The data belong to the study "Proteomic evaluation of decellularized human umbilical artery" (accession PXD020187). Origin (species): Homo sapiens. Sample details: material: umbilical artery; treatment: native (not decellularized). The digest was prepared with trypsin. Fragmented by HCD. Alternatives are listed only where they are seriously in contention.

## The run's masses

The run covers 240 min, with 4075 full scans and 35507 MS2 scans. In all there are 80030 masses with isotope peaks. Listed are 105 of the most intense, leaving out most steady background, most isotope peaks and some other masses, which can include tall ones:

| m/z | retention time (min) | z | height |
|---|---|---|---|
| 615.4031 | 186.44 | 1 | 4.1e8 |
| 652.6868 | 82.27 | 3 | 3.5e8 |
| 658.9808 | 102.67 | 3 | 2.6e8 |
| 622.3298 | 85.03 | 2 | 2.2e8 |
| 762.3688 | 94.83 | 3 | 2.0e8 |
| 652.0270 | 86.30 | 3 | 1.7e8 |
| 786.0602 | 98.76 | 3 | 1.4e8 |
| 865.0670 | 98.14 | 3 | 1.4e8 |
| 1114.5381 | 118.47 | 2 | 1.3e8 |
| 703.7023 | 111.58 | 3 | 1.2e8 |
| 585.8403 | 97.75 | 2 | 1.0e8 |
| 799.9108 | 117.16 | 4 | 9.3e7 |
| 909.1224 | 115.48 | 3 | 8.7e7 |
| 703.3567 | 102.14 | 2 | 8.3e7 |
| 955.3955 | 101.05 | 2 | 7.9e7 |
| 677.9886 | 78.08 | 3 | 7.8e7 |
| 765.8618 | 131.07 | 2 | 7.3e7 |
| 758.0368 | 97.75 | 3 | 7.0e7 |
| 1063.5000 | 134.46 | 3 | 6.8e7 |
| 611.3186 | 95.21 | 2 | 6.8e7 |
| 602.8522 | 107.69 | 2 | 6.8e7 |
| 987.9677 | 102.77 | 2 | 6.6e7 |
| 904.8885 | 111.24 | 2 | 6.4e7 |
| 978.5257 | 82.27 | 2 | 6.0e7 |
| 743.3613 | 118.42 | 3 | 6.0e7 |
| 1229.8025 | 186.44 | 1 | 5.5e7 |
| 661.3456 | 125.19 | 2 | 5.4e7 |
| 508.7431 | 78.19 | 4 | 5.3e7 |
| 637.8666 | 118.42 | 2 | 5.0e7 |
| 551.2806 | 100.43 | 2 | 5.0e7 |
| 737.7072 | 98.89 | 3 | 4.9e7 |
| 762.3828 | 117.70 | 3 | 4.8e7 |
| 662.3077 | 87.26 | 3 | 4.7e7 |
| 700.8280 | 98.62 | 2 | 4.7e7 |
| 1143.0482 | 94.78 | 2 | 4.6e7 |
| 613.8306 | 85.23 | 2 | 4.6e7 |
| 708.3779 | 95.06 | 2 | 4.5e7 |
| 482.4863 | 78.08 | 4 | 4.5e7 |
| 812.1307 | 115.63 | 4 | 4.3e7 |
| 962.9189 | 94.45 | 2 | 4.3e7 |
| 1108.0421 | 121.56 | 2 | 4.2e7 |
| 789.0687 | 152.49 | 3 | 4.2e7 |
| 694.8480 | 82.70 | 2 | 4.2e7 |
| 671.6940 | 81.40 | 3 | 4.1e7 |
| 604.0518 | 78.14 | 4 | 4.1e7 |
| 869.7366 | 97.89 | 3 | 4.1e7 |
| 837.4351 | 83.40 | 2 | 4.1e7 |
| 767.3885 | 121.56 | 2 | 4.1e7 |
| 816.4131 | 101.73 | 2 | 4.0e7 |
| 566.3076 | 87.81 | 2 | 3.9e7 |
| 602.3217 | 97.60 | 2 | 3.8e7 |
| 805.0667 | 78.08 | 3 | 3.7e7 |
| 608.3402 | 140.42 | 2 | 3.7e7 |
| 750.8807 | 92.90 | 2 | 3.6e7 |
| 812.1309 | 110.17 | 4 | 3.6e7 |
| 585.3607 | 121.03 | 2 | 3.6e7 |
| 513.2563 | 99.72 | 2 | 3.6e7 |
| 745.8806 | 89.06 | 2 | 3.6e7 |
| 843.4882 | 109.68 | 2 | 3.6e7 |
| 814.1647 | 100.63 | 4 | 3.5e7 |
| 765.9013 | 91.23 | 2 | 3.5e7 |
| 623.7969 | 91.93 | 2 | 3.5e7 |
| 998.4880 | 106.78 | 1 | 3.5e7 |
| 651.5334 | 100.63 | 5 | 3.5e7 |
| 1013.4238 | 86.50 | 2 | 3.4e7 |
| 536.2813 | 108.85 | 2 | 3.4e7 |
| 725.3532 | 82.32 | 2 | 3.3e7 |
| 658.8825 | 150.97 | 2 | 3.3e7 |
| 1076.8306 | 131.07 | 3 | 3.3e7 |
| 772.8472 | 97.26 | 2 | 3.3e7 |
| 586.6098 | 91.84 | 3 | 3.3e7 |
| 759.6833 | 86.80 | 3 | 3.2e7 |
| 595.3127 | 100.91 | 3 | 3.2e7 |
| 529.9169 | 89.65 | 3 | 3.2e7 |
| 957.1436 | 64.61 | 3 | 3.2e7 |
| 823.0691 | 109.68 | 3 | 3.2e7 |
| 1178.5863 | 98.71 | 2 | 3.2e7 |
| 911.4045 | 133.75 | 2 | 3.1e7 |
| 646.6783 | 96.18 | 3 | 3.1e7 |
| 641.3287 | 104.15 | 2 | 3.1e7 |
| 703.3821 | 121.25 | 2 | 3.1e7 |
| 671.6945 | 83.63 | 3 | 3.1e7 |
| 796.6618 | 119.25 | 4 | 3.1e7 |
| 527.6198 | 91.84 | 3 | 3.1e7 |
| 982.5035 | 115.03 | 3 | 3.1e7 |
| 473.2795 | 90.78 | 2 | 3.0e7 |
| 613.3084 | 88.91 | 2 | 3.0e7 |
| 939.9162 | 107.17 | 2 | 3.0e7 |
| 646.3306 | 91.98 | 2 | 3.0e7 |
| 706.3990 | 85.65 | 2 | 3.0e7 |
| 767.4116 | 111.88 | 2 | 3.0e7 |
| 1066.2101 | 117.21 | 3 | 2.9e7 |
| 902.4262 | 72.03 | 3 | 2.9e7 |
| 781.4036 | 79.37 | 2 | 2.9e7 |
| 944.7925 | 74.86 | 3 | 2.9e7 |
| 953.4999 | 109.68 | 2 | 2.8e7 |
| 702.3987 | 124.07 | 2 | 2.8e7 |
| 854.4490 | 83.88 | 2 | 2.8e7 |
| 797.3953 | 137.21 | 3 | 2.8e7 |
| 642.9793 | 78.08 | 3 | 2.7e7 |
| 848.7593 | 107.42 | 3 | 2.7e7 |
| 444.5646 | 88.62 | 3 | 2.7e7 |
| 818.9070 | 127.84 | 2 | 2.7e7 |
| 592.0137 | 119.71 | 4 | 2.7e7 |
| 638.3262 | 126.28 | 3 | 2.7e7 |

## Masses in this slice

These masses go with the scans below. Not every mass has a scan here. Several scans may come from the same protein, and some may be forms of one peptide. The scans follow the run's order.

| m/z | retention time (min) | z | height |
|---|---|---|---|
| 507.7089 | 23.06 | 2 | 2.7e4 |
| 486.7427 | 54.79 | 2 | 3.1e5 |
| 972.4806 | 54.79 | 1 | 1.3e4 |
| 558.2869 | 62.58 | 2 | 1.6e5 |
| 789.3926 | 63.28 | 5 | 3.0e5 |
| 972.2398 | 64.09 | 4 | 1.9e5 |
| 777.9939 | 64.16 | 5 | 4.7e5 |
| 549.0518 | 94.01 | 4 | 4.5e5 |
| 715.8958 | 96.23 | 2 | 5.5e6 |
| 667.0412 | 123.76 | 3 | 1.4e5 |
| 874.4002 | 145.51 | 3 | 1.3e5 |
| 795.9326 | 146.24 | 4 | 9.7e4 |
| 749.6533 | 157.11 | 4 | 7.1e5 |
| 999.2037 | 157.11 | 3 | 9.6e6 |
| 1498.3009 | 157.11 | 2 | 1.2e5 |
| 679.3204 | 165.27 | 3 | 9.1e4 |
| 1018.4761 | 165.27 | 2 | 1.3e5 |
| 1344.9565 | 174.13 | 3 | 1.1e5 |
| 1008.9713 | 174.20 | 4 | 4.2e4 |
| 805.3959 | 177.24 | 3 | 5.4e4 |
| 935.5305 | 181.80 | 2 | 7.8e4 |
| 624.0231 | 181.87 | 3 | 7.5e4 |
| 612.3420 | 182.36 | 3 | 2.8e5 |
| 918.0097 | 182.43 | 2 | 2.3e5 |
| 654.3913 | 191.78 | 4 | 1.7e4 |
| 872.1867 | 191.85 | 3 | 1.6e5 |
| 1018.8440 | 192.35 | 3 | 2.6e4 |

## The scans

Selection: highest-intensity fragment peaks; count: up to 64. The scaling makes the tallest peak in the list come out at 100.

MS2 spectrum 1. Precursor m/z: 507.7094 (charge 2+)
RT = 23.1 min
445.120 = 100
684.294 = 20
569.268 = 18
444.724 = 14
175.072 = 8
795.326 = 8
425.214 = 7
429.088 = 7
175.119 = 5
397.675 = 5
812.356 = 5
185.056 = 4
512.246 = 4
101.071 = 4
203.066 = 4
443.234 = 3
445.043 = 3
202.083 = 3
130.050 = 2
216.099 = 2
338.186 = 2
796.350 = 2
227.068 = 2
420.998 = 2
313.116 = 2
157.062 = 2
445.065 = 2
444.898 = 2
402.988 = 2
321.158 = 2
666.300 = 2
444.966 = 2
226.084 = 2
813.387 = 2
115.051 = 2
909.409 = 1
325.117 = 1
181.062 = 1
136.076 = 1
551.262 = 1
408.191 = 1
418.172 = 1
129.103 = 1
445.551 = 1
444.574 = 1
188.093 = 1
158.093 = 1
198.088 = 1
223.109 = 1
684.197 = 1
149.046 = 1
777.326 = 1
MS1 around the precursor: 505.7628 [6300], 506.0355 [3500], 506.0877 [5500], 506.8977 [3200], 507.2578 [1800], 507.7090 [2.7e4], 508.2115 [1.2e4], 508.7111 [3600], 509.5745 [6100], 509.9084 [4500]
Annotated peaks: 101.07 [imm Q] | 136.08 [imm Y] | 158.09 [y1-NH3] | 175.07 [a2] | 175.12 [y1] | 185.06 [b2-H2O] | 203.07 [b2] | 313.12 [b3-H2O] | 321.16 [y2-NH3] | 338.19 [y2] | 397.68 [y7-H2O++] | 408.19 [y3-NH3] | 425.21 [y3] | 512.25 [y4] | 551.26 [y5-H2O] | 569.27 [y5] | 684.29 [y6] | 795.33 [y7-NH3] | 812.36 [y7]
Suggested sequence: DSQDGSSYR
Probability correct: 0.99

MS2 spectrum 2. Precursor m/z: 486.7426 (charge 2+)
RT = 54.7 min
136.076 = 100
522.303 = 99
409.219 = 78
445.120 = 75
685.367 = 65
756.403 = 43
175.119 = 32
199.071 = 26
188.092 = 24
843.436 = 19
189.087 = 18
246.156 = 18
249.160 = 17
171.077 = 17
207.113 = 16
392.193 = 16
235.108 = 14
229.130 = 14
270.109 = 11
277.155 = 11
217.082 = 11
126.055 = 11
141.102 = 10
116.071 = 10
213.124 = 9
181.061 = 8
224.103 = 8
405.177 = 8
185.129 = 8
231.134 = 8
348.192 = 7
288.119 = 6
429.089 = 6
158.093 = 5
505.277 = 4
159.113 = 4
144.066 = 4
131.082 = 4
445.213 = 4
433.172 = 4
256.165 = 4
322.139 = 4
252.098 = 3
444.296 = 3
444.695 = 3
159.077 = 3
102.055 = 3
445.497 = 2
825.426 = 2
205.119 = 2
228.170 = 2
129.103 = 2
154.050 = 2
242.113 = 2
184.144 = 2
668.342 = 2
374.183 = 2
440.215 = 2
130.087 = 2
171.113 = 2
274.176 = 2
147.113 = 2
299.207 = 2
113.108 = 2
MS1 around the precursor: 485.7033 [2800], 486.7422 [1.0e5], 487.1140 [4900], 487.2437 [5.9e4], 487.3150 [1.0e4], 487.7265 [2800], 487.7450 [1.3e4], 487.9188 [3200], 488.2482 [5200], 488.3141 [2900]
Annotated peaks: 102.06 [a1] | 131.08 [int(SA-CO)] | 136.08 [imm Y] | 158.09 [y1-NH3] | 159.08 [int(SA)] | 175.12 [y1] | 189.09 [a2] | 199.07 [b2-H2O] | 207.11 [int(AY-CO)] | 217.08 [b2] | 229.13 [y2-NH3] | 235.11 [int(AY)] | 246.16 [y2] | 249.16 [int(YL-CO)] | 270.11 [b3-H2O] | 277.16 [int(YL)] | 288.12 [b3] | 322.14 [int(SAY)] | 348.19 [int(AYL)] | 392.19 [y3-NH3] | 409.22 [y3] | 433.17 [b4-H2O] | 440.22 [int(YLY)] | 505.28 [y4-NH3] | 522.30 [y4] | 668.34 [y5-NH3] | 685.37 [y5] | 756.40 [y6] | 825.43 [y7-H2O] | 843.44 [y7]
Suggested sequence: ESAYLYAR
Probability correct: 0.99

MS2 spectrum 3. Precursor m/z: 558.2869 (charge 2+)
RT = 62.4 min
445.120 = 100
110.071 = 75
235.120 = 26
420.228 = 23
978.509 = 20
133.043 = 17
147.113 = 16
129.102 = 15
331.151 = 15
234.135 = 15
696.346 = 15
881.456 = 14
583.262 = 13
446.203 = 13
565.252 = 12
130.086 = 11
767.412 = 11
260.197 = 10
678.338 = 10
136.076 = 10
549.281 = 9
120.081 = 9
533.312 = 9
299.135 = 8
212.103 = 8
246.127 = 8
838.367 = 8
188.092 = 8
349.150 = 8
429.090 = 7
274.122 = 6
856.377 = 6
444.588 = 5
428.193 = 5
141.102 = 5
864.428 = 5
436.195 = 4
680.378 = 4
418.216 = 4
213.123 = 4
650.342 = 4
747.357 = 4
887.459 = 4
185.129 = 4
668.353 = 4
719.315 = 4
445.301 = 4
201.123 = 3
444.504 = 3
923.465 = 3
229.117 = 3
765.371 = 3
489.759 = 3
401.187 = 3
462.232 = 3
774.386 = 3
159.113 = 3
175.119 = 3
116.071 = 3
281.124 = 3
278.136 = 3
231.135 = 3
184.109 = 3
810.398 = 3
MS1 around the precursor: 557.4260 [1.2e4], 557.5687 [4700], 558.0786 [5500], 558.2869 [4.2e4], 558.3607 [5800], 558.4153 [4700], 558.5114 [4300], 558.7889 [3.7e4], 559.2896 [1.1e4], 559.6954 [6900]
Annotated peaks: 110.07 [imm H] | 120.08 [imm F] | 129.10 [y1-H2O] | 130.09 [y1-NH3] | 133.04 [imm C(cam)] | 147.11 [y1] | 184.11 [int(PN-CO)] | 212.10 [int(PN)] | 235.12 [b2] | 246.13 [int(IC(cam)-CO)] | 260.20 [y2] | 274.12 [int(IC(cam))] | 281.12 [int(PNS-H2O)] | 299.14 [int(PNS)] | 331.15 [b3-H2O] | 349.15 [int(NSF)] | 420.23 [y3] | 436.20 [b4] | 446.20 [int(PNSF)] | 462.23 [int(NSFI)] | 489.76 [y8++] | 533.31 [y4] | 549.28 [precursor-H2O++] | 565.25 [b5-H2O] | 583.26 [b5] | 668.35 [a6] | 678.34 [b6-H2O] | 680.38 [y5] | 696.35 [b6] | 719.32 [int(PNSFIC(cam))] | 767.41 [y6] | 838.37 [b7-H2O] | 856.38 [b7] | 864.43 [y7-NH3] | 881.46 [y7] | 978.51 [y8]
Suggested sequence: HPNSFIC(cam)LK
Probability correct: 0.99

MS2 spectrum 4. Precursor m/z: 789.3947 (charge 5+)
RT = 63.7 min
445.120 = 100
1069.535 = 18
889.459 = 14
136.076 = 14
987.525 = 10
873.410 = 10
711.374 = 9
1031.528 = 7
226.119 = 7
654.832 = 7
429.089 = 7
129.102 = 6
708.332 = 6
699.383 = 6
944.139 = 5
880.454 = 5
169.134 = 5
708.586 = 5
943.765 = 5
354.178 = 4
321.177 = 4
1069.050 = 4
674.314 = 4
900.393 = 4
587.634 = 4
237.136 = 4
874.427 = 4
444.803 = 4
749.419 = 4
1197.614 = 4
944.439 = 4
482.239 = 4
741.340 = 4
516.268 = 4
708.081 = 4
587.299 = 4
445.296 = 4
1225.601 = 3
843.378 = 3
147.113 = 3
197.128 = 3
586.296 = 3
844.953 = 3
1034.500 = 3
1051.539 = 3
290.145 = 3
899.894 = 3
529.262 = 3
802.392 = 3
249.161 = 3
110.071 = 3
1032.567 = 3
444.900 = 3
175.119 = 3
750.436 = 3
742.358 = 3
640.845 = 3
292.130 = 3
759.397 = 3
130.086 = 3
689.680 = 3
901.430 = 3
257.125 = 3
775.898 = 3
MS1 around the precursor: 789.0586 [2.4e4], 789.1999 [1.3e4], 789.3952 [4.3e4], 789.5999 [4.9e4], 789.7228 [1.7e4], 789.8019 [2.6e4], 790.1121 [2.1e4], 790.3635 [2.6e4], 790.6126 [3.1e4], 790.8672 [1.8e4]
Annotated peaks: 110.07 [imm H] | 129.10 [y1-H2O] | 130.09 [y1-NH3] | 136.08 [imm Y] | 147.11 [y1] | 175.12 [b3-H2O++] | 237.14 [b2-NH3] | 354.18 [int(QQP)] | 482.24 [int(QQQP)] | 586.30 [b9++] | 654.83 [b10++] | 674.31 [y6] | 711.37 [b11++] | 873.41 [y8] | 880.45 [b7] | 889.46 [b15++] | 987.53 [b17++] | 1069.05 [b18++] | 1069.54 [y10]
Suggested sequence: RPLEQQQPH(cam)HIPTSAPVYQQPQQQPVAQSYGGYK
Probability correct: 0.25
Not ruled out: RPLEQQQPHH(cam)IPTSAPVYQQPQQQPVAQSYGGYK (confidence 0.15); none of these (confidence 0.60)
Positional isomers that this scan does not fully resolve.

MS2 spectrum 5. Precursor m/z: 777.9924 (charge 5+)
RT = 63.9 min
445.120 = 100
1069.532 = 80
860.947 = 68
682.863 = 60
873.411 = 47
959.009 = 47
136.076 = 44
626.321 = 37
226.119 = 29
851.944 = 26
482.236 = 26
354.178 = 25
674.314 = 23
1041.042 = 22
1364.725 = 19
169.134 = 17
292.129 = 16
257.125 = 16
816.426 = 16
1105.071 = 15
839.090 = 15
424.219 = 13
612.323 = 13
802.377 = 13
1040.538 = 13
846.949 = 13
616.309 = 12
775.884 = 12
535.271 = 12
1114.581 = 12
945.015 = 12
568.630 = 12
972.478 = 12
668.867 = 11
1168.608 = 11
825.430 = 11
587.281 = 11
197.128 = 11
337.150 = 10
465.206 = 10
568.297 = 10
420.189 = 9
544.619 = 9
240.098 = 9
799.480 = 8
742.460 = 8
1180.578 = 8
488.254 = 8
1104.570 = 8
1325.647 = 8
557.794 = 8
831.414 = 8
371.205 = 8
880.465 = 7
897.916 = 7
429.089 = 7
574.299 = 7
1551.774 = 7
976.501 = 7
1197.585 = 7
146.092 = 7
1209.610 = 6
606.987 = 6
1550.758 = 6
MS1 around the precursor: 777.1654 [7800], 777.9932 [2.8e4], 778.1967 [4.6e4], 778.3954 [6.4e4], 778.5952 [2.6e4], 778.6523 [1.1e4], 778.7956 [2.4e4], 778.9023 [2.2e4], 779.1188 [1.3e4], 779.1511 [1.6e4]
Annotated peaks: 136.08 [imm Y] | 169.13 [int(PV-CO)] | 197.13 [int(PV)] | 226.12 [int(QP)] | 257.13 [int(QQ)] | 292.13 [int(YQ)] | 354.18 [int(QQP)] | 420.19 [int(YQQ)] | 424.22 [y4] | 482.24 [int(QQQP)] | 488.25 [int(PVYQ)] | 535.27 [y10++] | 557.79 [b9++] | 574.30 [b15+++] | 587.28 [y5] | 616.31 [int(PVYQQ)] | 626.32 [b10++] | 674.31 [y6] | 682.86 [b11++] | 775.88 [y14++] | 802.38 [y7] | 816.43 [b14-H2O++] | 825.43 [b14++] | 851.94 [b15-H2O++] | 860.95 [b15++] | 873.41 [y8] | 880.47 [b7] | 959.01 [b17++] | 972.48 [y9] | 1040.54 [b18++] | 1041.04 [b18++ isotope] | 1069.53 [y10] | 1104.57 [b19++] | 1105.07 [b19++ isotope] | 1114.58 [b9] | 1168.61 [b20++] | 1197.59 [y11] | 1325.65 [y12] | 1364.73 [b11] | 1550.76 [y14] | 1551.77 [y14 isotope]
Suggested sequence: RPLEQQQPHHIPTSAPVYQQPQQQPVAQSYGGYK
Probability correct: 0.99

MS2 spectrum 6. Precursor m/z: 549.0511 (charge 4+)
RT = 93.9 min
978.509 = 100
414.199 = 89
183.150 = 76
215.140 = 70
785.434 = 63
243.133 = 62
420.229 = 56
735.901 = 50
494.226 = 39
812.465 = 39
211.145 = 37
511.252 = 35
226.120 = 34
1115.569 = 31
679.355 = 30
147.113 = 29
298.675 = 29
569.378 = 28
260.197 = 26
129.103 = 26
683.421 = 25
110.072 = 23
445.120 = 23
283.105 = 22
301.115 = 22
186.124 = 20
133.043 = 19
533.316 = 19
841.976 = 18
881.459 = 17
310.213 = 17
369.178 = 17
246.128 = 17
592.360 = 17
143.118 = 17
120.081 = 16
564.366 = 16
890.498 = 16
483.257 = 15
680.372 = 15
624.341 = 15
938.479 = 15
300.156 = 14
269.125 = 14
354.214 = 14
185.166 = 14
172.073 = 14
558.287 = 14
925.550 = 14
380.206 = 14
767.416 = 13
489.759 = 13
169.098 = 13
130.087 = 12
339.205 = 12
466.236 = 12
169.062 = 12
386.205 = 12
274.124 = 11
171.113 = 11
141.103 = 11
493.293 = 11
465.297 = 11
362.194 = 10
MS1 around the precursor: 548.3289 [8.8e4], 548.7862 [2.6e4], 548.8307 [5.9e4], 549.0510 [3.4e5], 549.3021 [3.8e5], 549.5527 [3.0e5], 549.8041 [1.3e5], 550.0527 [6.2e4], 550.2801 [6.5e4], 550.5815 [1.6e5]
Against scan 3, the neutral mass is about 1077.62 Da heavier. Recurring here: scan 3's y1, y2, y3, y4, y6, y7, y8 and y8++.
Annotated peaks: 110.07 [imm H] | 120.08 [imm F] | 129.10 [y1-H2O] | 130.09 [y1-NH3] | 133.04 [imm C(cam)] | 143.12 [int(LG-CO)] | 147.11 [y1] | 171.11 [int(LG)] | 172.07 [int(GN)] | 183.15 [int(PI-CO)] | 211.15 [int(PI)] | 215.14 [a2] | 243.13 [b2] | 246.13 [int(IC(cam)-CO)] | 260.20 [y2] | 269.13 [int(GNP)] | 274.12 [int(IC(cam))] | 283.11 [int(EGN-H2O)] | 300.16 [b3] | 301.12 [int(EGN)] | 310.21 [int(PIV)] | 380.21 [int(GK(cam)H)] | 386.21 [a4] | 414.20 [b4] | 420.23 [y3] | 483.26 [a5] | 489.76 [y8++] | 494.23 [b5-NH3] | 511.25 [b5] | 533.32 [y4] | 558.29 [y9++] | 624.34 [b6] | 679.36 [y11++] | 735.90 [y12++] | 767.42 [y6] | 785.43 [y13++] | 841.98 [y14++] | 881.46 [y7] | 890.50 [y15++] | 978.51 [y8] | 1115.57 [y9]
Suggested sequence: LEGNPIVLGK(cam)HPNSFIC(cam)LK
Probability correct: 0.70
Not ruled out: none of these (confidence 0.30)

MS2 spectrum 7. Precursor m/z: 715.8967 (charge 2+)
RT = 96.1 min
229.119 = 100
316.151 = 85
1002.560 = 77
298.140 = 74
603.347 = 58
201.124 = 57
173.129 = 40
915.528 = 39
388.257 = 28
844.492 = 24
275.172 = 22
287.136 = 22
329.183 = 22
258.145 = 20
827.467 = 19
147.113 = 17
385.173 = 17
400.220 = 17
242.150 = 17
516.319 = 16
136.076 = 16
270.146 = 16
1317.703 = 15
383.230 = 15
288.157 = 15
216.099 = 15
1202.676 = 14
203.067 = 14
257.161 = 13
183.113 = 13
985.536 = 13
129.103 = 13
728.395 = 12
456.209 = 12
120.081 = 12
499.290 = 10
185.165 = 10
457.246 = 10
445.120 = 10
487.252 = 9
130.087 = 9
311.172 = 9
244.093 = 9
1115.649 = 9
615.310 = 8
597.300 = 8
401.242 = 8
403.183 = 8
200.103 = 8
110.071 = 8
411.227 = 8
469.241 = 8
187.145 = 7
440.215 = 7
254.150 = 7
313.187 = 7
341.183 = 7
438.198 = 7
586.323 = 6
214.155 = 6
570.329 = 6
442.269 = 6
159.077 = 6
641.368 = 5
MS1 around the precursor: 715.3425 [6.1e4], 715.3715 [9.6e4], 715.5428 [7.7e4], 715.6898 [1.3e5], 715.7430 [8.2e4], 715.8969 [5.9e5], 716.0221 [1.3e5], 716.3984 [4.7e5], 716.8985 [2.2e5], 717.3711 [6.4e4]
Annotated peaks: 129.10 [y1-H2O] | 130.09 [y1-NH3] | 147.11 [y1] | 159.08 [int(SA)] | 200.10 [int(AQ)] | 201.12 [a2] | 203.07 [int(DS)] | 214.16 [int(QL-CO)] | 216.10 [int(SQ)] | 229.12 [b2] | 242.15 [int(QL)] | 257.16 [y2-H2O] | 258.15 [y2-NH3] | 275.17 [y2] | 287.14 [int(SAQ)] | 288.16 [a3] | 298.14 [b3-H2O] | 311.17 [int(QLS-H2O)] | 313.19 [int(AQL)] | 316.15 [b3] | 329.18 [int(QLS)] | 388.26 [y3] | 400.22 [int(LSAQ)] | 403.18 [int(DSLS)] | 411.23 [b4-H2O] | 442.27 [int(LSQL)] | 499.29 [y4-NH3] | 516.32 [y4] | 586.32 [y5-NH3] | 603.35 [y5] | 827.47 [y7-NH3] | 844.49 [y7] | 915.53 [y8] | 985.54 [y9-NH3] | 1002.56 [y9] | 1115.65 [y10] | 1202.68 [y11] | 1317.70 [y12]
Suggested sequence: IDSLSAQLSQLQK
Probability correct: 0.99

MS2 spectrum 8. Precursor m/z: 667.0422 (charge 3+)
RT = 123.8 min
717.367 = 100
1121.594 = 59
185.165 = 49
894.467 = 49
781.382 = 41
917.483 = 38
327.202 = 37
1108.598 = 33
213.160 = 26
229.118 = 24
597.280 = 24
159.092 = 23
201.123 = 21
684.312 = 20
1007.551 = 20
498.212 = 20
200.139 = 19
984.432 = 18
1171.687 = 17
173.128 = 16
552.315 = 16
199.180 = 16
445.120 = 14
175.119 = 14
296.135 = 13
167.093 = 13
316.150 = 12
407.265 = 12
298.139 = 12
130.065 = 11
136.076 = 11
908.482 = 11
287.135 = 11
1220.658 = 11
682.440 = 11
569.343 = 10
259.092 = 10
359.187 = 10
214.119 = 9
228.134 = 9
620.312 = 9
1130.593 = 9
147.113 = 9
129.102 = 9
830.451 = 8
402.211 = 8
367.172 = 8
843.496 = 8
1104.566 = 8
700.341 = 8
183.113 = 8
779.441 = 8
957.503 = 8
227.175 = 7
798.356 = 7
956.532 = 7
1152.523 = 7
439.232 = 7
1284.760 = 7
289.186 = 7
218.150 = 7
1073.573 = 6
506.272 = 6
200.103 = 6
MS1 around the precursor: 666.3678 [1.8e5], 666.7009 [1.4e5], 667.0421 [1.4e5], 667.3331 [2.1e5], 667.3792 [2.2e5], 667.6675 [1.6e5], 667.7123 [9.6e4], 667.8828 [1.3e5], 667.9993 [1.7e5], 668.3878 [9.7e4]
Annotated peaks: 129.10 [y1-H2O] | 147.11 [y1] | 200.14 [y2-H2O] | 201.12 [a2] | 218.15 [y2] | 229.12 [b2] | 289.19 [y3] | 298.14 [b3-H2O] | 316.15 [b3] | 843.50 [y7] | 1171.69 [y10] | 1284.76 [y11]
Suggested sequence: IDSLSAQLSQLQK(cam)QLAAK
Probability correct: 0.30
Not ruled out: none of these (confidence 0.70)

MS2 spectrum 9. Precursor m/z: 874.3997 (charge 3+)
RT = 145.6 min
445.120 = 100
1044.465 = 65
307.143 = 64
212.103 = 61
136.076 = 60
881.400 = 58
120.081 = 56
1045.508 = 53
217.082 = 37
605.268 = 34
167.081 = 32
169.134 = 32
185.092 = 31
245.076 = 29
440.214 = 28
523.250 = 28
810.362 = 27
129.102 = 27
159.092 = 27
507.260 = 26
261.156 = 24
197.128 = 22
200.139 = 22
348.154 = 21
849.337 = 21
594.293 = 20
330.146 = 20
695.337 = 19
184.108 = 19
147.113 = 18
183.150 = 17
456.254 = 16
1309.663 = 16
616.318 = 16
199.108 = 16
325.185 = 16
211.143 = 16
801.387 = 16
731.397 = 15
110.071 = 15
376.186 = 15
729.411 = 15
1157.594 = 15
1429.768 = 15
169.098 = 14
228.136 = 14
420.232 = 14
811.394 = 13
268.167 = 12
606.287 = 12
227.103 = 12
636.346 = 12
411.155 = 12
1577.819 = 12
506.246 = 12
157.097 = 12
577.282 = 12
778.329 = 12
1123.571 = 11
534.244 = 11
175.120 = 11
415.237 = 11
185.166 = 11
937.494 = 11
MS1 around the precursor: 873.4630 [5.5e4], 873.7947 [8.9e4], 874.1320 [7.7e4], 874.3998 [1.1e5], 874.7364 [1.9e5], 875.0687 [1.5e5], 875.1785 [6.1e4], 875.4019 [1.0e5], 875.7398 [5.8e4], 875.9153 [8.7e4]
Annotated peaks: 120.08 [imm F] | 129.10 [y1-H2O] | 136.08 [imm Y] | 147.11 [y1] | 159.09 [imm W] | 217.08 [a2] | 245.08 [b2] | 268.17 [int(APV)] | 307.14 [y2] | 330.15 [int(PSY-H2O)] | 348.15 [int(PSY)] | 411.16 [b4-H2O] | 415.24 [int(APVF)] | 420.23 [y3] | 507.26 [y4] | 594.29 [y5] | 605.27 [int(PSYWA)] | 695.34 [y6] | 810.36 [y7] | 849.34 [b7] | 881.40 [y8] | 1044.47 [y9]
Suggested sequence: DEPSYWAPVFGTNIYADTSSIC(cam)K
Probability correct: 0.99

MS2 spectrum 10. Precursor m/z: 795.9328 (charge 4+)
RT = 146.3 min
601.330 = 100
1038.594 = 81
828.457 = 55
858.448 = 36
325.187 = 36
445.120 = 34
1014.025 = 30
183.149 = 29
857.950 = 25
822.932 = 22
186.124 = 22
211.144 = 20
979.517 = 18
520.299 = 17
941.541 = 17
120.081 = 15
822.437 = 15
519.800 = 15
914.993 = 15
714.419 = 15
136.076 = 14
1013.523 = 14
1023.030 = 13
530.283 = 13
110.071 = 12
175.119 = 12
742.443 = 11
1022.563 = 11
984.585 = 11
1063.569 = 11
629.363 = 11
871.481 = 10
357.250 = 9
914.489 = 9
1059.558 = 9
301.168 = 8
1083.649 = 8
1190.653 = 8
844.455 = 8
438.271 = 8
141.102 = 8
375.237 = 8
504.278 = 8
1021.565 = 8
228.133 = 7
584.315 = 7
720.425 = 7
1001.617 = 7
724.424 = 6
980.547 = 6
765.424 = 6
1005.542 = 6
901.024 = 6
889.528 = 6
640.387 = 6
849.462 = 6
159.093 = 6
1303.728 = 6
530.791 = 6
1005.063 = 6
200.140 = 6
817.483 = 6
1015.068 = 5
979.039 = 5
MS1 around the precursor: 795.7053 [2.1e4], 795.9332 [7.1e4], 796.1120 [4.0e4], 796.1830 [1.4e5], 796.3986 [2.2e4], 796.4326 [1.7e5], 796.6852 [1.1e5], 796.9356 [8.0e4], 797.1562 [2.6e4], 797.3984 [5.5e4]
Annotated peaks: 110.07 [imm H] | 120.08 [imm F] | 136.08 [imm Y] | 141.10 [b2-H2O++] | 175.12 [y1] | 183.15 [int(PL-CO)] | 186.12 [b1] | 200.14 [int(LN-CO)] | 211.14 [int(PL)] | 228.13 [int(LN)] | 301.17 [y5++] | 325.19 [int(PLN)] | 375.24 [y3] | 438.27 [int(PLNL)] | 504.28 [y4] | 519.80 [y9++] | 520.30 [y9++ isotope] | 601.33 [y5] | 714.42 [y6] | 822.44 [b13++] | 822.93 [b13++ isotope] | 828.46 [y7] | 857.95 [b14++] | 858.45 [b14++ isotope] | 914.49 [b15++] | 914.99 [b15++ isotope] | 941.54 [y8] | 1013.52 [b17-H2O++] | 1014.03 [b17-NH3++] | 1021.57 [y9-NH3] | 1038.59 [y9]
Suggested sequence: (cam)-KLNNLTFLYLDHNALESVPLNLPESLR
Probability correct: 0.60
Not ruled out: K(cam)LNNLTFLYLDHNALESVPLNLPESLR (confidence 0.30)
Positional isomers that this scan does not fully resolve.

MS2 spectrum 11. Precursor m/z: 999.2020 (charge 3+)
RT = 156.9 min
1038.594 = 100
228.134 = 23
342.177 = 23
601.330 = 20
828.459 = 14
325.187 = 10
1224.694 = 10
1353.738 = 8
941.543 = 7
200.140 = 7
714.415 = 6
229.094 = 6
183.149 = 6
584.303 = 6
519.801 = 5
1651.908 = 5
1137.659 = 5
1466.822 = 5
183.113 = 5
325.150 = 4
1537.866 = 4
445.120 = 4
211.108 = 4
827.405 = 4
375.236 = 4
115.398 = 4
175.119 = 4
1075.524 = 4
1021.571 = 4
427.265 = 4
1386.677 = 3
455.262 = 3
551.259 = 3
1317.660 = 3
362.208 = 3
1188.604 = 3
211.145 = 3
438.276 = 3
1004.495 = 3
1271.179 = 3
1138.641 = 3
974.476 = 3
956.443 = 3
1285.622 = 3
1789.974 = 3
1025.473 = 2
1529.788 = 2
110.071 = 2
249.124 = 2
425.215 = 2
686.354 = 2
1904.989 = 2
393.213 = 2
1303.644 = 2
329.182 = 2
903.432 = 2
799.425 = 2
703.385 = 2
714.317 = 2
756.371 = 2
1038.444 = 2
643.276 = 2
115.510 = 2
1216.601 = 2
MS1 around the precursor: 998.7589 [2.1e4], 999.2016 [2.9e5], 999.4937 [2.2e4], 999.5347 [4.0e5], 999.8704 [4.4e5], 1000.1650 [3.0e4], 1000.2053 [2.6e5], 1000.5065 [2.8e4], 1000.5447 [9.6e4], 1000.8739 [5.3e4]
Annotated peaks: 110.07 [imm H] | 175.12 [y1] | 183.15 [int(PL-CO)] | 200.14 [a2] | 211.11 [b2-NH3] | 211.15 [int(PL)] | 228.13 [b2] | 229.09 [int(NN)] | 249.12 [int(TF)] | 325.15 [b3-NH3] | 325.19 [int(PLN)] | 329.18 [int(NLT)] | 342.18 [b3] | 362.21 [int(LTF)] | 375.24 [y3] | 427.27 [a4] | 455.26 [b4] | 519.80 [y9++] | 584.30 [y5-NH3] | 601.33 [y5] | 686.35 [b6-NH3] | 703.39 [b6] | 714.42 [y6] | 828.46 [y7] | 941.54 [y8] | 1021.57 [y9-NH3] | 1038.59 [y9] | 1137.66 [y10] | 1224.69 [y11] | 1271.18 [y22++] | 1353.74 [y12] | 1466.82 [y13] | 1529.79 [b13] | 1537.87 [y14] | 1651.91 [y15]
Suggested sequence: LNNLTFLYLDHNALESVPLNLPESLR
Probability correct: 0.99

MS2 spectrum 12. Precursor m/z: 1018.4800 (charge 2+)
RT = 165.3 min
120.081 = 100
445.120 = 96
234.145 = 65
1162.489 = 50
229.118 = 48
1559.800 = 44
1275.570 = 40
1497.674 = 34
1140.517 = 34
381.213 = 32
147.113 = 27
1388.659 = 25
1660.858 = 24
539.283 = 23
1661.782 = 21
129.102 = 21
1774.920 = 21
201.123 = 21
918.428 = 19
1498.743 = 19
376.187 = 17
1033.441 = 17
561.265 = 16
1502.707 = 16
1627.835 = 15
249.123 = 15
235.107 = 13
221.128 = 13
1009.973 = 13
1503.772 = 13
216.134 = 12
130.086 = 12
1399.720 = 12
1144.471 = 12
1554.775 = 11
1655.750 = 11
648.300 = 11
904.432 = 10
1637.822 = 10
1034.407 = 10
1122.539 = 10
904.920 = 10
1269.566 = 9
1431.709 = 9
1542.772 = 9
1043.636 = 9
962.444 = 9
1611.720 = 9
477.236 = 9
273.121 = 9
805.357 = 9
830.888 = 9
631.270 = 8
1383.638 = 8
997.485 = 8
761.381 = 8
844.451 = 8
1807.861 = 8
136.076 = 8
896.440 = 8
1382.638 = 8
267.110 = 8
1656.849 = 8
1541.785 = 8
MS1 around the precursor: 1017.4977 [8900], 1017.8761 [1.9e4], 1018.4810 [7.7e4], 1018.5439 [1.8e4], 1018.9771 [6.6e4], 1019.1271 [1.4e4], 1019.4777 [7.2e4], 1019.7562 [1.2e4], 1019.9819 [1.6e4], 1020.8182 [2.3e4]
Annotated peaks: 120.08 [imm F] | 129.10 [y1-H2O] | 130.09 [y1-NH3] | 147.11 [y1] | 201.12 [a2] | 216.13 [y2-H2O] | 221.13 [int(FT-CO)] | 229.12 [b2] | 234.15 [y2] | 235.11 [int(FS)] | 249.12 [int(FT)] | 273.12 [int(TGN)] | 376.19 [b3] | 381.21 [y3] | 477.24 [b4] | 539.28 [y5] | 631.27 [b6-NH3] | 648.30 [b6] | 761.38 [b7] | 830.89 [y15++] | 896.44 [y8] | 904.43 [y16++] | 1009.97 [precursor-NH3++] | 1033.44 [y9] | 1140.52 [b10] | 1144.47 [y10-H2O] | 1162.49 [y10] | 1275.57 [y11] | 1382.64 [b12] | 1383.64 [b12 isotope] | 1388.66 [y12] | 1497.67 [b13] | 1502.71 [y13] | 1655.75 [b15]
Suggested sequence: LDFTGNLIEDIEDGTFSK and a sodium ion in place of a proton (+21.982 Da), position not fixed by the fragments
Probability correct: 0.90

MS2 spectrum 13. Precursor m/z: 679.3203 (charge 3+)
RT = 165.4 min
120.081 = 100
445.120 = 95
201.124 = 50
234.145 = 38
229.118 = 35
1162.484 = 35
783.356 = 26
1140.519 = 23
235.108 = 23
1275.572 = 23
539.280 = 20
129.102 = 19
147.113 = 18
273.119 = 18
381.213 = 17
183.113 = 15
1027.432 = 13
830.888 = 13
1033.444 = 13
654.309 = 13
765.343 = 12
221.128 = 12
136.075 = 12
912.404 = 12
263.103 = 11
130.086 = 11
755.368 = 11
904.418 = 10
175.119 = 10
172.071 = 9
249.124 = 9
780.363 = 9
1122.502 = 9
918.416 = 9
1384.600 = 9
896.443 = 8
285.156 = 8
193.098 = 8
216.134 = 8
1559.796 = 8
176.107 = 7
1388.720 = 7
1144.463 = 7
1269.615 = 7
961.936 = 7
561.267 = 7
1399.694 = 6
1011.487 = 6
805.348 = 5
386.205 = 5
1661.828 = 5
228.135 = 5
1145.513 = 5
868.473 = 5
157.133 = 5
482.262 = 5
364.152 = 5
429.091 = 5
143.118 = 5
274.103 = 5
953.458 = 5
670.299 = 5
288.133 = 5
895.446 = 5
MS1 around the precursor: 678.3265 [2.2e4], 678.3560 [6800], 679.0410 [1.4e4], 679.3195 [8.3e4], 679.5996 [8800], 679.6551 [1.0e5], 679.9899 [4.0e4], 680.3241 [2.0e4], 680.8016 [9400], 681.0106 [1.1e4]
The same neutral mass as scan 12, in a different charge state and at about the same time. Shared peaks include scan 12's y3, y5, y8, y9, y10, y11, y15++ and y16++.
Annotated peaks: 120.08 [imm F] | 129.10 [y1-H2O] | 130.09 [y1-NH3] | 147.11 [y1] | 172.07 [int(GN)] | 201.12 [a2] | 216.13 [y2-H2O] | 221.13 [int(FT-CO)] | 228.14 [int(NL)] | 229.12 [b2] | 234.15 [y2] | 235.11 [int(FS)] | 249.12 [int(FT)] | 263.10 [int(DF)] | 273.12 [int(TGN)] | 274.10 [int(DGT)] | 285.16 [int(GNL)] | 364.15 [int(DFT)] | 381.21 [y3] | 386.21 [int(TGNL)] | 482.26 [y4] | 539.28 [y5] | 654.31 [y6] | 765.34 [y7-H2O] | 780.36 [y14++] | 783.36 [y7] | 830.89 [y15++] | 896.44 [y8] | 904.42 [y16++] | 961.94 [y17++] | 1033.44 [y9] | 1122.50 [b10-H2O] | 1140.52 [b10] | 1162.48 [y10] | 1275.57 [y11]
Suggested sequence: LDFTGNLIEDIEDGTFSK, carrying a sodium ion in place of a proton (+21.982 Da) at an undetermined site
Probability correct: 0.90

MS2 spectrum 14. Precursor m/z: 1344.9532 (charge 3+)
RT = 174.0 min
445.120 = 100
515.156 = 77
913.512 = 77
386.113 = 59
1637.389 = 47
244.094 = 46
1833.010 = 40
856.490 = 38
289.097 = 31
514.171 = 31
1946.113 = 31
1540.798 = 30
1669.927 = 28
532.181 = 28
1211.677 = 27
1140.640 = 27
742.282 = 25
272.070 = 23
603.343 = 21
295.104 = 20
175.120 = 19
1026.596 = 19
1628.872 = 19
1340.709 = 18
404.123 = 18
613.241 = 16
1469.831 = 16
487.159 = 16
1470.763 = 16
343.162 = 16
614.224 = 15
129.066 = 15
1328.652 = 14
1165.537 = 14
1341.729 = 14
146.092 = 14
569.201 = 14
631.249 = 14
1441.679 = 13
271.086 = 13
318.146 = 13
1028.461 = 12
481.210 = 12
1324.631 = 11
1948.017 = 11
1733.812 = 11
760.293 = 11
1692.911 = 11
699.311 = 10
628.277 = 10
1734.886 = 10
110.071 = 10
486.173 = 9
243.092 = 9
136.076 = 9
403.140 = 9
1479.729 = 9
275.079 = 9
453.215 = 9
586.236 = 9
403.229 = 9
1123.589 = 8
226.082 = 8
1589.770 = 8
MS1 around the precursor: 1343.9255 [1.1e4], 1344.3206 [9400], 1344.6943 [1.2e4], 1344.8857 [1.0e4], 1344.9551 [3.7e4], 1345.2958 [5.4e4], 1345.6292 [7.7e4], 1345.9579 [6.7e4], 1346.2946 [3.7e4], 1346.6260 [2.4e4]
Annotated peaks: 110.07 [imm H] | 136.08 [imm Y] | 175.12 [y1] | 226.08 [int(NE-H2O)] | 244.09 [int(NE)] | 271.09 [b2-H2O] | 272.07 [b2-NH3] | 275.08 [int(C(cam)N)] | 289.10 [b2] | 318.15 [int(PGY)] | 343.16 [int(NEV)] | 386.11 [b3-NH3] | 403.14 [b3] | 403.23 [y3] | 404.12 [int(C(cam)NE)] | 481.21 [int(PGYY)] | 514.17 [b4-H2O] | 515.16 [b4-NH3] | 532.18 [b4] | 603.34 [y5] | 613.24 [b5-H2O] | 614.22 [b5-NH3] | 628.28 [int(PGYYF)] | 631.25 [b5] | 699.31 [int(PGYYFA)] | 742.28 [b6-H2O] | 760.29 [b6] | 856.49 [y8] | 913.51 [y9] | 1026.60 [y10] | 1140.64 [y11] | 1211.68 [y12] | 1340.71 [y13] | 1540.80 [y15]
Suggested sequence: QC(cam)NEVEPGYYFATLDHYLYEAEEANLGPGVSIVER
Probability correct: 0.90

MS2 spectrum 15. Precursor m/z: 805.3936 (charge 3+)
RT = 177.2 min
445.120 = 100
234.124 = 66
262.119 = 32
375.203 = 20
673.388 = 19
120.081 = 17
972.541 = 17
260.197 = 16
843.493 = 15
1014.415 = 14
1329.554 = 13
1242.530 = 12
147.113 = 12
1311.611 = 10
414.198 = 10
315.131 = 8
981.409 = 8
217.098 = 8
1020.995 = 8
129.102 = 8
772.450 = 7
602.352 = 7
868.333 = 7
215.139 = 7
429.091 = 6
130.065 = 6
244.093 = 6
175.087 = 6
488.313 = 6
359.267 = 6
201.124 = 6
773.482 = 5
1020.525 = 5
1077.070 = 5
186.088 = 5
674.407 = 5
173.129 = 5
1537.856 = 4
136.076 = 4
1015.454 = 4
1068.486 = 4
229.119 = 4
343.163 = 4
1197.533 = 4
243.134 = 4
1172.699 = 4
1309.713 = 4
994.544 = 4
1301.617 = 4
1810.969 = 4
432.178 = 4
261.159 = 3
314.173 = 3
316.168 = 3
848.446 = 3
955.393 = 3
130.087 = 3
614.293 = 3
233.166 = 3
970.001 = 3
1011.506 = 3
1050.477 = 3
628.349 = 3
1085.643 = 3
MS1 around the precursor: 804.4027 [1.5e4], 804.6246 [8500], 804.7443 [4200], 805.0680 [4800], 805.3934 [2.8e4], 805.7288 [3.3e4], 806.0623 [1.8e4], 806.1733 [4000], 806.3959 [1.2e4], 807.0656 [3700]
Annotated peaks: 120.08 [imm F] | 129.10 [y1-H2O] | 130.09 [y1-NH3] | 147.11 [y1] | 173.13 [int(SI-CO)] | 186.09 [int(AN)] | 201.12 [int(SI)] | 215.14 [int(LT)] | 229.12 [int(DL)] | 233.17 [int(FL-CO)] | 234.12 [a2] | 243.13 [int(IE)] | 244.09 [int(NE)] | 260.20 [y2] | 261.16 [int(FL)] | 262.12 [b2] | 314.17 [int(IEA)] | 315.13 [int(ANE)] | 343.16 [int(NEV)] | 359.27 [y3] | 375.20 [b3] | 414.20 [int(VANE)] | 488.31 [y4] | 602.35 [y5] | 673.39 [y6] | 772.45 [y7] | 843.49 [y8] | 972.54 [y9] | 1014.42 [b9] | 1242.53 [b11] | 1329.55 [b12]
Suggested sequence: NFLTQDSADLDSIEAVANEVLK and a sodium ion in place of a proton (+21.982 Da), position not fixed by the fragments
Probability correct: 0.90

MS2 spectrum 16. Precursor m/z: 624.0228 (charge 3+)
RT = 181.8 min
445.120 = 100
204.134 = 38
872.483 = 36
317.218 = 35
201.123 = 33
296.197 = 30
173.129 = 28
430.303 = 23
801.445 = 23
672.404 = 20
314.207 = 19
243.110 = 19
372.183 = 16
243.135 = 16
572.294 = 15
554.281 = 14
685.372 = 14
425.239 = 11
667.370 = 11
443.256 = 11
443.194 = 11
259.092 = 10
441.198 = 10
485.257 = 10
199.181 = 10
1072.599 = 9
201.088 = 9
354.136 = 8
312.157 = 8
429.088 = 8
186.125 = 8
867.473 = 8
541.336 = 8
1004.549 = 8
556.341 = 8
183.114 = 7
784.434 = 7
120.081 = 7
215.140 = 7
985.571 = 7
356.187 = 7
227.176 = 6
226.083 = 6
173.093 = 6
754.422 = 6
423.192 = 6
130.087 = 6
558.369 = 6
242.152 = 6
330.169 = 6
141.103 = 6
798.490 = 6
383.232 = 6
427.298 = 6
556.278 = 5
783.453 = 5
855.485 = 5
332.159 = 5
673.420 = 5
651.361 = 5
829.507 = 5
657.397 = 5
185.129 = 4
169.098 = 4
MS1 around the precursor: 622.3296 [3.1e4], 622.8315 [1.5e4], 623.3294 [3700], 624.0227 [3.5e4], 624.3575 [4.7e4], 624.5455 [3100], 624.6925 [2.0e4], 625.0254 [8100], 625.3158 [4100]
Annotated peaks: none
Suggested sequence: not identified

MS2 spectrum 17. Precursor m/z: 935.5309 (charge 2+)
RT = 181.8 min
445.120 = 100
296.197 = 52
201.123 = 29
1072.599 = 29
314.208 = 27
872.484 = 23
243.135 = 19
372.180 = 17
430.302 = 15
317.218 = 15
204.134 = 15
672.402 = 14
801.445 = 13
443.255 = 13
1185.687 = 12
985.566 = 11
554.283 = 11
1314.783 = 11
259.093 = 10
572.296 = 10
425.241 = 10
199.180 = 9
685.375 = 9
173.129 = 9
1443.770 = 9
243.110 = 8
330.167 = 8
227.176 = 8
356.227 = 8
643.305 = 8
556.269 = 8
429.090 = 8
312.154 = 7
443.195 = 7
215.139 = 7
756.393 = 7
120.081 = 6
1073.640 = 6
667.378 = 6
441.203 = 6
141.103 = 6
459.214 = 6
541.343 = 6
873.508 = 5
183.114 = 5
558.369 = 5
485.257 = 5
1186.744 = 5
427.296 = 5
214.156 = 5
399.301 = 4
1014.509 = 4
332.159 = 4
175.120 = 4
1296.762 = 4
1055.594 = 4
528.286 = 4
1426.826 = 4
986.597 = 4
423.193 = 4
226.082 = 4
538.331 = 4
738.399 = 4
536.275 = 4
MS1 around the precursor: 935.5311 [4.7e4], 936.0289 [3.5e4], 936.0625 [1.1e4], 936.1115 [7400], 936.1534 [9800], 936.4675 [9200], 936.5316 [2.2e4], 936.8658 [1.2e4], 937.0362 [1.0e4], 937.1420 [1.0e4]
Annotated peaks: none
Suggested sequence: no reliable match

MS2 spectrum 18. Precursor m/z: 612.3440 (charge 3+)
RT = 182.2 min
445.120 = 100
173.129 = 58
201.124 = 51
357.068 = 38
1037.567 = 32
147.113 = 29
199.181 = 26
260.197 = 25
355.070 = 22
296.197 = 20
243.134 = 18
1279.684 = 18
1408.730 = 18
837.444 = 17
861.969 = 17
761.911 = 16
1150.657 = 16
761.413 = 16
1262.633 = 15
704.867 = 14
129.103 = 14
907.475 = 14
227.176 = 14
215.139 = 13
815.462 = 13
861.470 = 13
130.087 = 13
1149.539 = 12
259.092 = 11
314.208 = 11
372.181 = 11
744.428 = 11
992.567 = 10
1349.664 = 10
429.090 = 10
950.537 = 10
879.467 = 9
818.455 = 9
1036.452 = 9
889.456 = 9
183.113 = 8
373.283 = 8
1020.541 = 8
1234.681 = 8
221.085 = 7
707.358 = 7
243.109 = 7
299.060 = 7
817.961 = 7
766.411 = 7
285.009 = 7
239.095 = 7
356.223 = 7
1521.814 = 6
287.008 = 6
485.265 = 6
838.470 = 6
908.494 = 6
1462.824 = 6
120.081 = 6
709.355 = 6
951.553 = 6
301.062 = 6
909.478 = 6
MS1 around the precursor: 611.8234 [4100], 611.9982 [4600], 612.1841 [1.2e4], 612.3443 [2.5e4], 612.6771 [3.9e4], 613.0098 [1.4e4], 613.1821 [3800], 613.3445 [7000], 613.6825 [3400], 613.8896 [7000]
Annotated peaks: 129.10 [y1-H2O] | 130.09 [y1-NH3] | 147.11 [y1] | 173.13 [a2] | 183.11 [b2-H2O] | 201.12 [b2] | 260.20 [y2] | 296.20 [b3-H2O] | 314.21 [b3] | 373.28 [y3] | 704.87 [y12++] | 707.36 [b6] | 744.43 [y6] | 761.41 [y13++] | 761.91 [y13++ isotope] | 815.46 [y7] | 817.96 [y14++] | 818.46 [y14++ isotope] | 861.47 [y15++] | 861.97 [y15++ isotope] | 907.48 [b8] | 1279.68 [y11] | 1408.73 [y12] | 1521.81 [y13]
Suggested sequence: LSLLEELSLAENQLLK and a sodium ion in place of a proton (+21.982 Da), position not fixed by the fragments
Probability correct: 0.90

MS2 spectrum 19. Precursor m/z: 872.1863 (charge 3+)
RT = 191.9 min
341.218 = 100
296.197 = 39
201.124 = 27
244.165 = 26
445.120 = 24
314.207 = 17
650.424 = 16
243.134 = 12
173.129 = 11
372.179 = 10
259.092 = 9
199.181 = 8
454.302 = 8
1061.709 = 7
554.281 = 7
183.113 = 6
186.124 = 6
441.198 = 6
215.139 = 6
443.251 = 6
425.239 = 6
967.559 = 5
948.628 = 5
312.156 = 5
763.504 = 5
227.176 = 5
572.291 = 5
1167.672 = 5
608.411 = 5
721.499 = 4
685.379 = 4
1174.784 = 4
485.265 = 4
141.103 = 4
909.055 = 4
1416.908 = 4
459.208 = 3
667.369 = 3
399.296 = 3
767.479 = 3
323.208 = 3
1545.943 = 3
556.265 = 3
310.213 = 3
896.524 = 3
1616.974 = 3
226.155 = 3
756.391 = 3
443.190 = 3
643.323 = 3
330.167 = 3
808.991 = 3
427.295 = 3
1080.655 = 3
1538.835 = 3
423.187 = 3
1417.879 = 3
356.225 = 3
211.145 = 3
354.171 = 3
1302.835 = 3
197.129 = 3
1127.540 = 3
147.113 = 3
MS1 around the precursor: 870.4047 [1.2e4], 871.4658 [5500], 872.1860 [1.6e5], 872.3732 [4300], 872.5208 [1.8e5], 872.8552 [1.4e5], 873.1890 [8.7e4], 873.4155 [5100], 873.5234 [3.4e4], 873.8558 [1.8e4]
Against scan 18, this peptide measures about 779.53 Da heavier. Recurring here: scan 18's b2, b3 and y1.
Annotated peaks: 147.11 [y1] | 173.13 [a2] | 183.11 [b2-H2O] | 197.13 [int(PV)] | 199.18 [int(LL-CO)] | 201.12 [b2] | 211.15 [int(LP)] | 215.14 [int(LE-CO)] | 226.16 [y2-H2O] | 227.18 [int(LL)] | 243.13 [int(LE)] | 244.17 [y2] | 259.09 [int(EE)] | 296.20 [b3-H2O] | 310.21 [int(LPV)] | 312.16 [int(ELS-H2O)] | 314.21 [b3] | 323.21 [y3-H2O] | 330.17 [int(ELS)] | 341.22 [y3] | 372.18 [int(LEE)] | 399.30 [a4] | 427.30 [b4] | 443.19 [int(AENQ)] | 443.25 [int(SLLE)] | 454.30 [y4] | 459.21 [int(EELS)] | 650.42 [y6] | 667.37 [b6-H2O] | 685.38 [b6] | 763.50 [y7] | 808.99 [y14++] | 909.06 [y16++] | 948.63 [y8] | 1061.71 [y9] | 1174.78 [y10] | 1302.84 [y11] | 1416.91 [y12] | 1545.94 [y13] | 1616.97 [y14]
Suggested sequence: LSLLEELSLAENQLLK(cam)LPVLPPK
Probability correct: 0.90

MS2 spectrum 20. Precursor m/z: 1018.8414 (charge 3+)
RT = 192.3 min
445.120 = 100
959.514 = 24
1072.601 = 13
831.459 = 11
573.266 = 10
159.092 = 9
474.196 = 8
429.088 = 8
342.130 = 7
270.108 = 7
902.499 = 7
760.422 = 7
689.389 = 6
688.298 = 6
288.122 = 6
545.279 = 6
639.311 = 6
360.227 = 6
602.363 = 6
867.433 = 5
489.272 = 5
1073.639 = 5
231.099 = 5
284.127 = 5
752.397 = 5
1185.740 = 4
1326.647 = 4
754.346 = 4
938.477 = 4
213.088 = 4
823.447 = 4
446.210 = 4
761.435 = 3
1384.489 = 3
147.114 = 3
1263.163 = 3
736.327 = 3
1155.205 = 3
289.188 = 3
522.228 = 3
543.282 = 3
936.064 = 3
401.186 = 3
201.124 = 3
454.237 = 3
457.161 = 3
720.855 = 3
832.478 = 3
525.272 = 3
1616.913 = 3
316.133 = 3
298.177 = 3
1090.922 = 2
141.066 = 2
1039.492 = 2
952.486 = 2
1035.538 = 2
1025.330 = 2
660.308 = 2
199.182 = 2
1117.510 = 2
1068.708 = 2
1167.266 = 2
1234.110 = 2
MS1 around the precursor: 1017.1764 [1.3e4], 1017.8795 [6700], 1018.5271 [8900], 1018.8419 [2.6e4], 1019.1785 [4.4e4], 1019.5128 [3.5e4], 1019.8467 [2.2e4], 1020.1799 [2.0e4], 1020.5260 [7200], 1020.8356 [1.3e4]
Annotated peaks: 141.07 [b2-H2O] | 147.11 [y1] | 159.09 [imm W] | 201.12 [y2-NH3] | 270.11 [b3-H2O] | 288.12 [b3] | 289.19 [y3] | 298.18 [int(PTV)] | 342.13 [int(DPE)] | 360.23 [y4] | 401.19 [int(WVD)] | 457.16 [int(DPED)] | 474.20 [b4] | 489.27 [y5] | 573.27 [b5] | 602.36 [y6] | 688.30 [b6] | 689.39 [y7] | 760.42 [y8] | 831.46 [y9] | 902.50 [y10] | 959.51 [y11] | 1072.60 [y12]
Suggested sequence: GTEWVDPEDPTVIAETELLGAAASIEAAAK
Probability correct: 0.99

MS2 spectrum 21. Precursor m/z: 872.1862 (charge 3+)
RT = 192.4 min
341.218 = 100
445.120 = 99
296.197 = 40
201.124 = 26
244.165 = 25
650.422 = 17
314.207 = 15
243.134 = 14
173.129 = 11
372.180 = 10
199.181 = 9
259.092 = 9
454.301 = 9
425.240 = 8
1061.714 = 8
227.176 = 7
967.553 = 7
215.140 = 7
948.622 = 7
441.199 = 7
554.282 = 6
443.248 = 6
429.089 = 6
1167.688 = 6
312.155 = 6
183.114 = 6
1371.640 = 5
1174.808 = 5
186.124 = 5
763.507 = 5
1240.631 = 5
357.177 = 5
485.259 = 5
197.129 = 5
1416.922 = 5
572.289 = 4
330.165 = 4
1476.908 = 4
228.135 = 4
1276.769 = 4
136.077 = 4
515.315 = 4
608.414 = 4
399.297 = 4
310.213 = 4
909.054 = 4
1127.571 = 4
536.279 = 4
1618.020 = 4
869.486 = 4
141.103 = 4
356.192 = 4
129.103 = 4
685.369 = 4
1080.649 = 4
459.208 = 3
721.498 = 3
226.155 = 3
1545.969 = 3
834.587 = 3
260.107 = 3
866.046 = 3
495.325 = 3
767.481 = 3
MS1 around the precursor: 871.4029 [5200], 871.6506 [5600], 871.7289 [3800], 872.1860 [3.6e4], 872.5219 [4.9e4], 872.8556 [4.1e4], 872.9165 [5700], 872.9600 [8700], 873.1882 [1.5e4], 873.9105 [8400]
Same precursor as scan 19. Shared peaks include that scan's y2, y3, y4, y6, y7, y8, y9 and y16++.
Annotated peaks: 129.10 [y1-H2O] | 173.13 [a2] | 183.11 [b2-H2O] | 197.13 [int(PV)] | 199.18 [int(LL-CO)] | 201.12 [b2] | 215.14 [int(LE-CO)] | 226.16 [y2-H2O] | 227.18 [int(LL)] | 243.13 [int(LE)] | 244.17 [y2] | 259.09 [int(EE)] | 296.20 [b3-H2O] | 310.21 [int(LPV)] | 312.16 [int(ELS-H2O)] | 314.21 [b3] | 330.17 [int(ELS)] | 341.22 [y3] | 356.19 [int(NQL)] | 443.25 [int(SLLE)] | 454.30 [y4] | 459.21 [int(EELS)] | 485.26 [int(LLEE)] | 495.33 [int(K(cam)LPV)] | 650.42 [y6] | 685.37 [b6] | 763.51 [y7] | 909.05 [y16++] | 948.62 [y8] | 1061.71 [y9]
Suggested sequence: LSLLEELSLAENQLLK(cam)LPVLPPK
Probability correct: 0.90

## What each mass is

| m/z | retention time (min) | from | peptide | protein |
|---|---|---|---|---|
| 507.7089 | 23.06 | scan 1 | DSQDGSSYR | LASP1 |
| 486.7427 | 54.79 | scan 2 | ESAYLYAR | OGN |
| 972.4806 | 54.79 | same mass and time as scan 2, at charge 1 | ESAYLYAR | OGN |
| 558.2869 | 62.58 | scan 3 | HPNSFIC(cam)LK | OGN |
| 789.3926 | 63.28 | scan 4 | RPLEQQQPH(cam)HIPTSAPVYQQPQQQPVAQSYGGYK (only a guess) | LASP1, if the peptide is right |
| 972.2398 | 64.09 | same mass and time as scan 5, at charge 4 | RPLEQQQPHHIPTSAPVYQQPQQQPVAQSYGGYK | LASP1 |
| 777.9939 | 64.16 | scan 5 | RPLEQQQPHHIPTSAPVYQQPQQQPVAQSYGGYK | LASP1 |
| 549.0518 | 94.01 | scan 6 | LEGNPIVLGK(cam)HPNSFIC(cam)LK (uncertain) | OGN, if the peptide is right |
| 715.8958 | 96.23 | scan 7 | IDSLSAQLSQLQK | LMNA |
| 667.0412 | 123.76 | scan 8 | IDSLSAQLSQLQK(cam)QLAAK (only a guess) | LMNA, if the peptide is right |
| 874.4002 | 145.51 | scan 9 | DEPSYWAPVFGTNIYADTSSIC(cam)K | CRISPLD2 |
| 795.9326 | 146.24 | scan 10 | (cam)-KLNNLTFLYLDHNALESVPLNLPESLR (site uncertain) | OGN |
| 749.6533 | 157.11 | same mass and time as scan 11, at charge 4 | LNNLTFLYLDHNALESVPLNLPESLR | OGN |
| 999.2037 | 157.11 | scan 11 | LNNLTFLYLDHNALESVPLNLPESLR | OGN |
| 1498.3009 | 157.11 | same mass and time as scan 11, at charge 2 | LNNLTFLYLDHNALESVPLNLPESLR | OGN |
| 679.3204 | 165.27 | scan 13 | LDFTGNLIEDIEDGTFSK, carrying a sodium ion in place of a proton (+21.982 Da) at an undetermined site | OGN |
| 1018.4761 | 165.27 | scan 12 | LDFTGNLIEDIEDGTFSK + a sodium ion in place of a proton (+21.982 Da) (site open) | OGN |
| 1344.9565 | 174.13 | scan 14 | QC(cam)NEVEPGYYFATLDHYLYEAEEANLGPGVSIVER | LAMB1 |
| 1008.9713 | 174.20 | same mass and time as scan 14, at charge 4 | QC(cam)NEVEPGYYFATLDHYLYEAEEANLGPGVSIVER | LAMB1 |
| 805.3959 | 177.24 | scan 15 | NFLTQDSADLDSIEAVANEVLK + a sodium ion in place of a proton (+21.982 Da) (site open) | LAMB1 |
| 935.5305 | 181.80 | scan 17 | unknown | - |
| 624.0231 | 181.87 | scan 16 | unknown | - |
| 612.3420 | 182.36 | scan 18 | LSLLEELSLAENQLLK, carrying a sodium ion in place of a proton (+21.982 Da) at an undetermined site | OGN |
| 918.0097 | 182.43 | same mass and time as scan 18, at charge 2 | LSLLEELSLAENQLLK with a sodium ion in place of a proton (+21.982 Da); the site is not settled | OGN |
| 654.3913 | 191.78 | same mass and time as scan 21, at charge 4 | LSLLEELSLAENQLLK(cam)LPVLPPK | OGN |
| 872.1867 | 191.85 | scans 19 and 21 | LSLLEELSLAENQLLK(cam)LPVLPPK | OGN |
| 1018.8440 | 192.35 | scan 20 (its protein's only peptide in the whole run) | GTEWVDPEDPTVIAETELLGAAASIEAAAK | TLN2 (rests on one peptide) |

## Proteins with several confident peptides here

- Scans 1 and 5: 2 peptides of LIM and SH3 domain protein 1 (LASP1, Q14847). These scans cover residues 145-187 of its 261 residues. Scan 4 may belong here too.
- Scans 2, 3, 10, 11, 12, 13, 18, 19 and 21: 7 peptides of Mimecan (OGN, P20774). These scans cover residues 120-127, 148-188, 211-237 and 282-290 of its 298 residues. Scan 6 may belong here too.
- Scans 14 and 15: 2 peptides of Laminin subunit beta-1 (LAMB1, P07942). These scans cover residues 539-573 and 1509-1530 of its 1786 residues.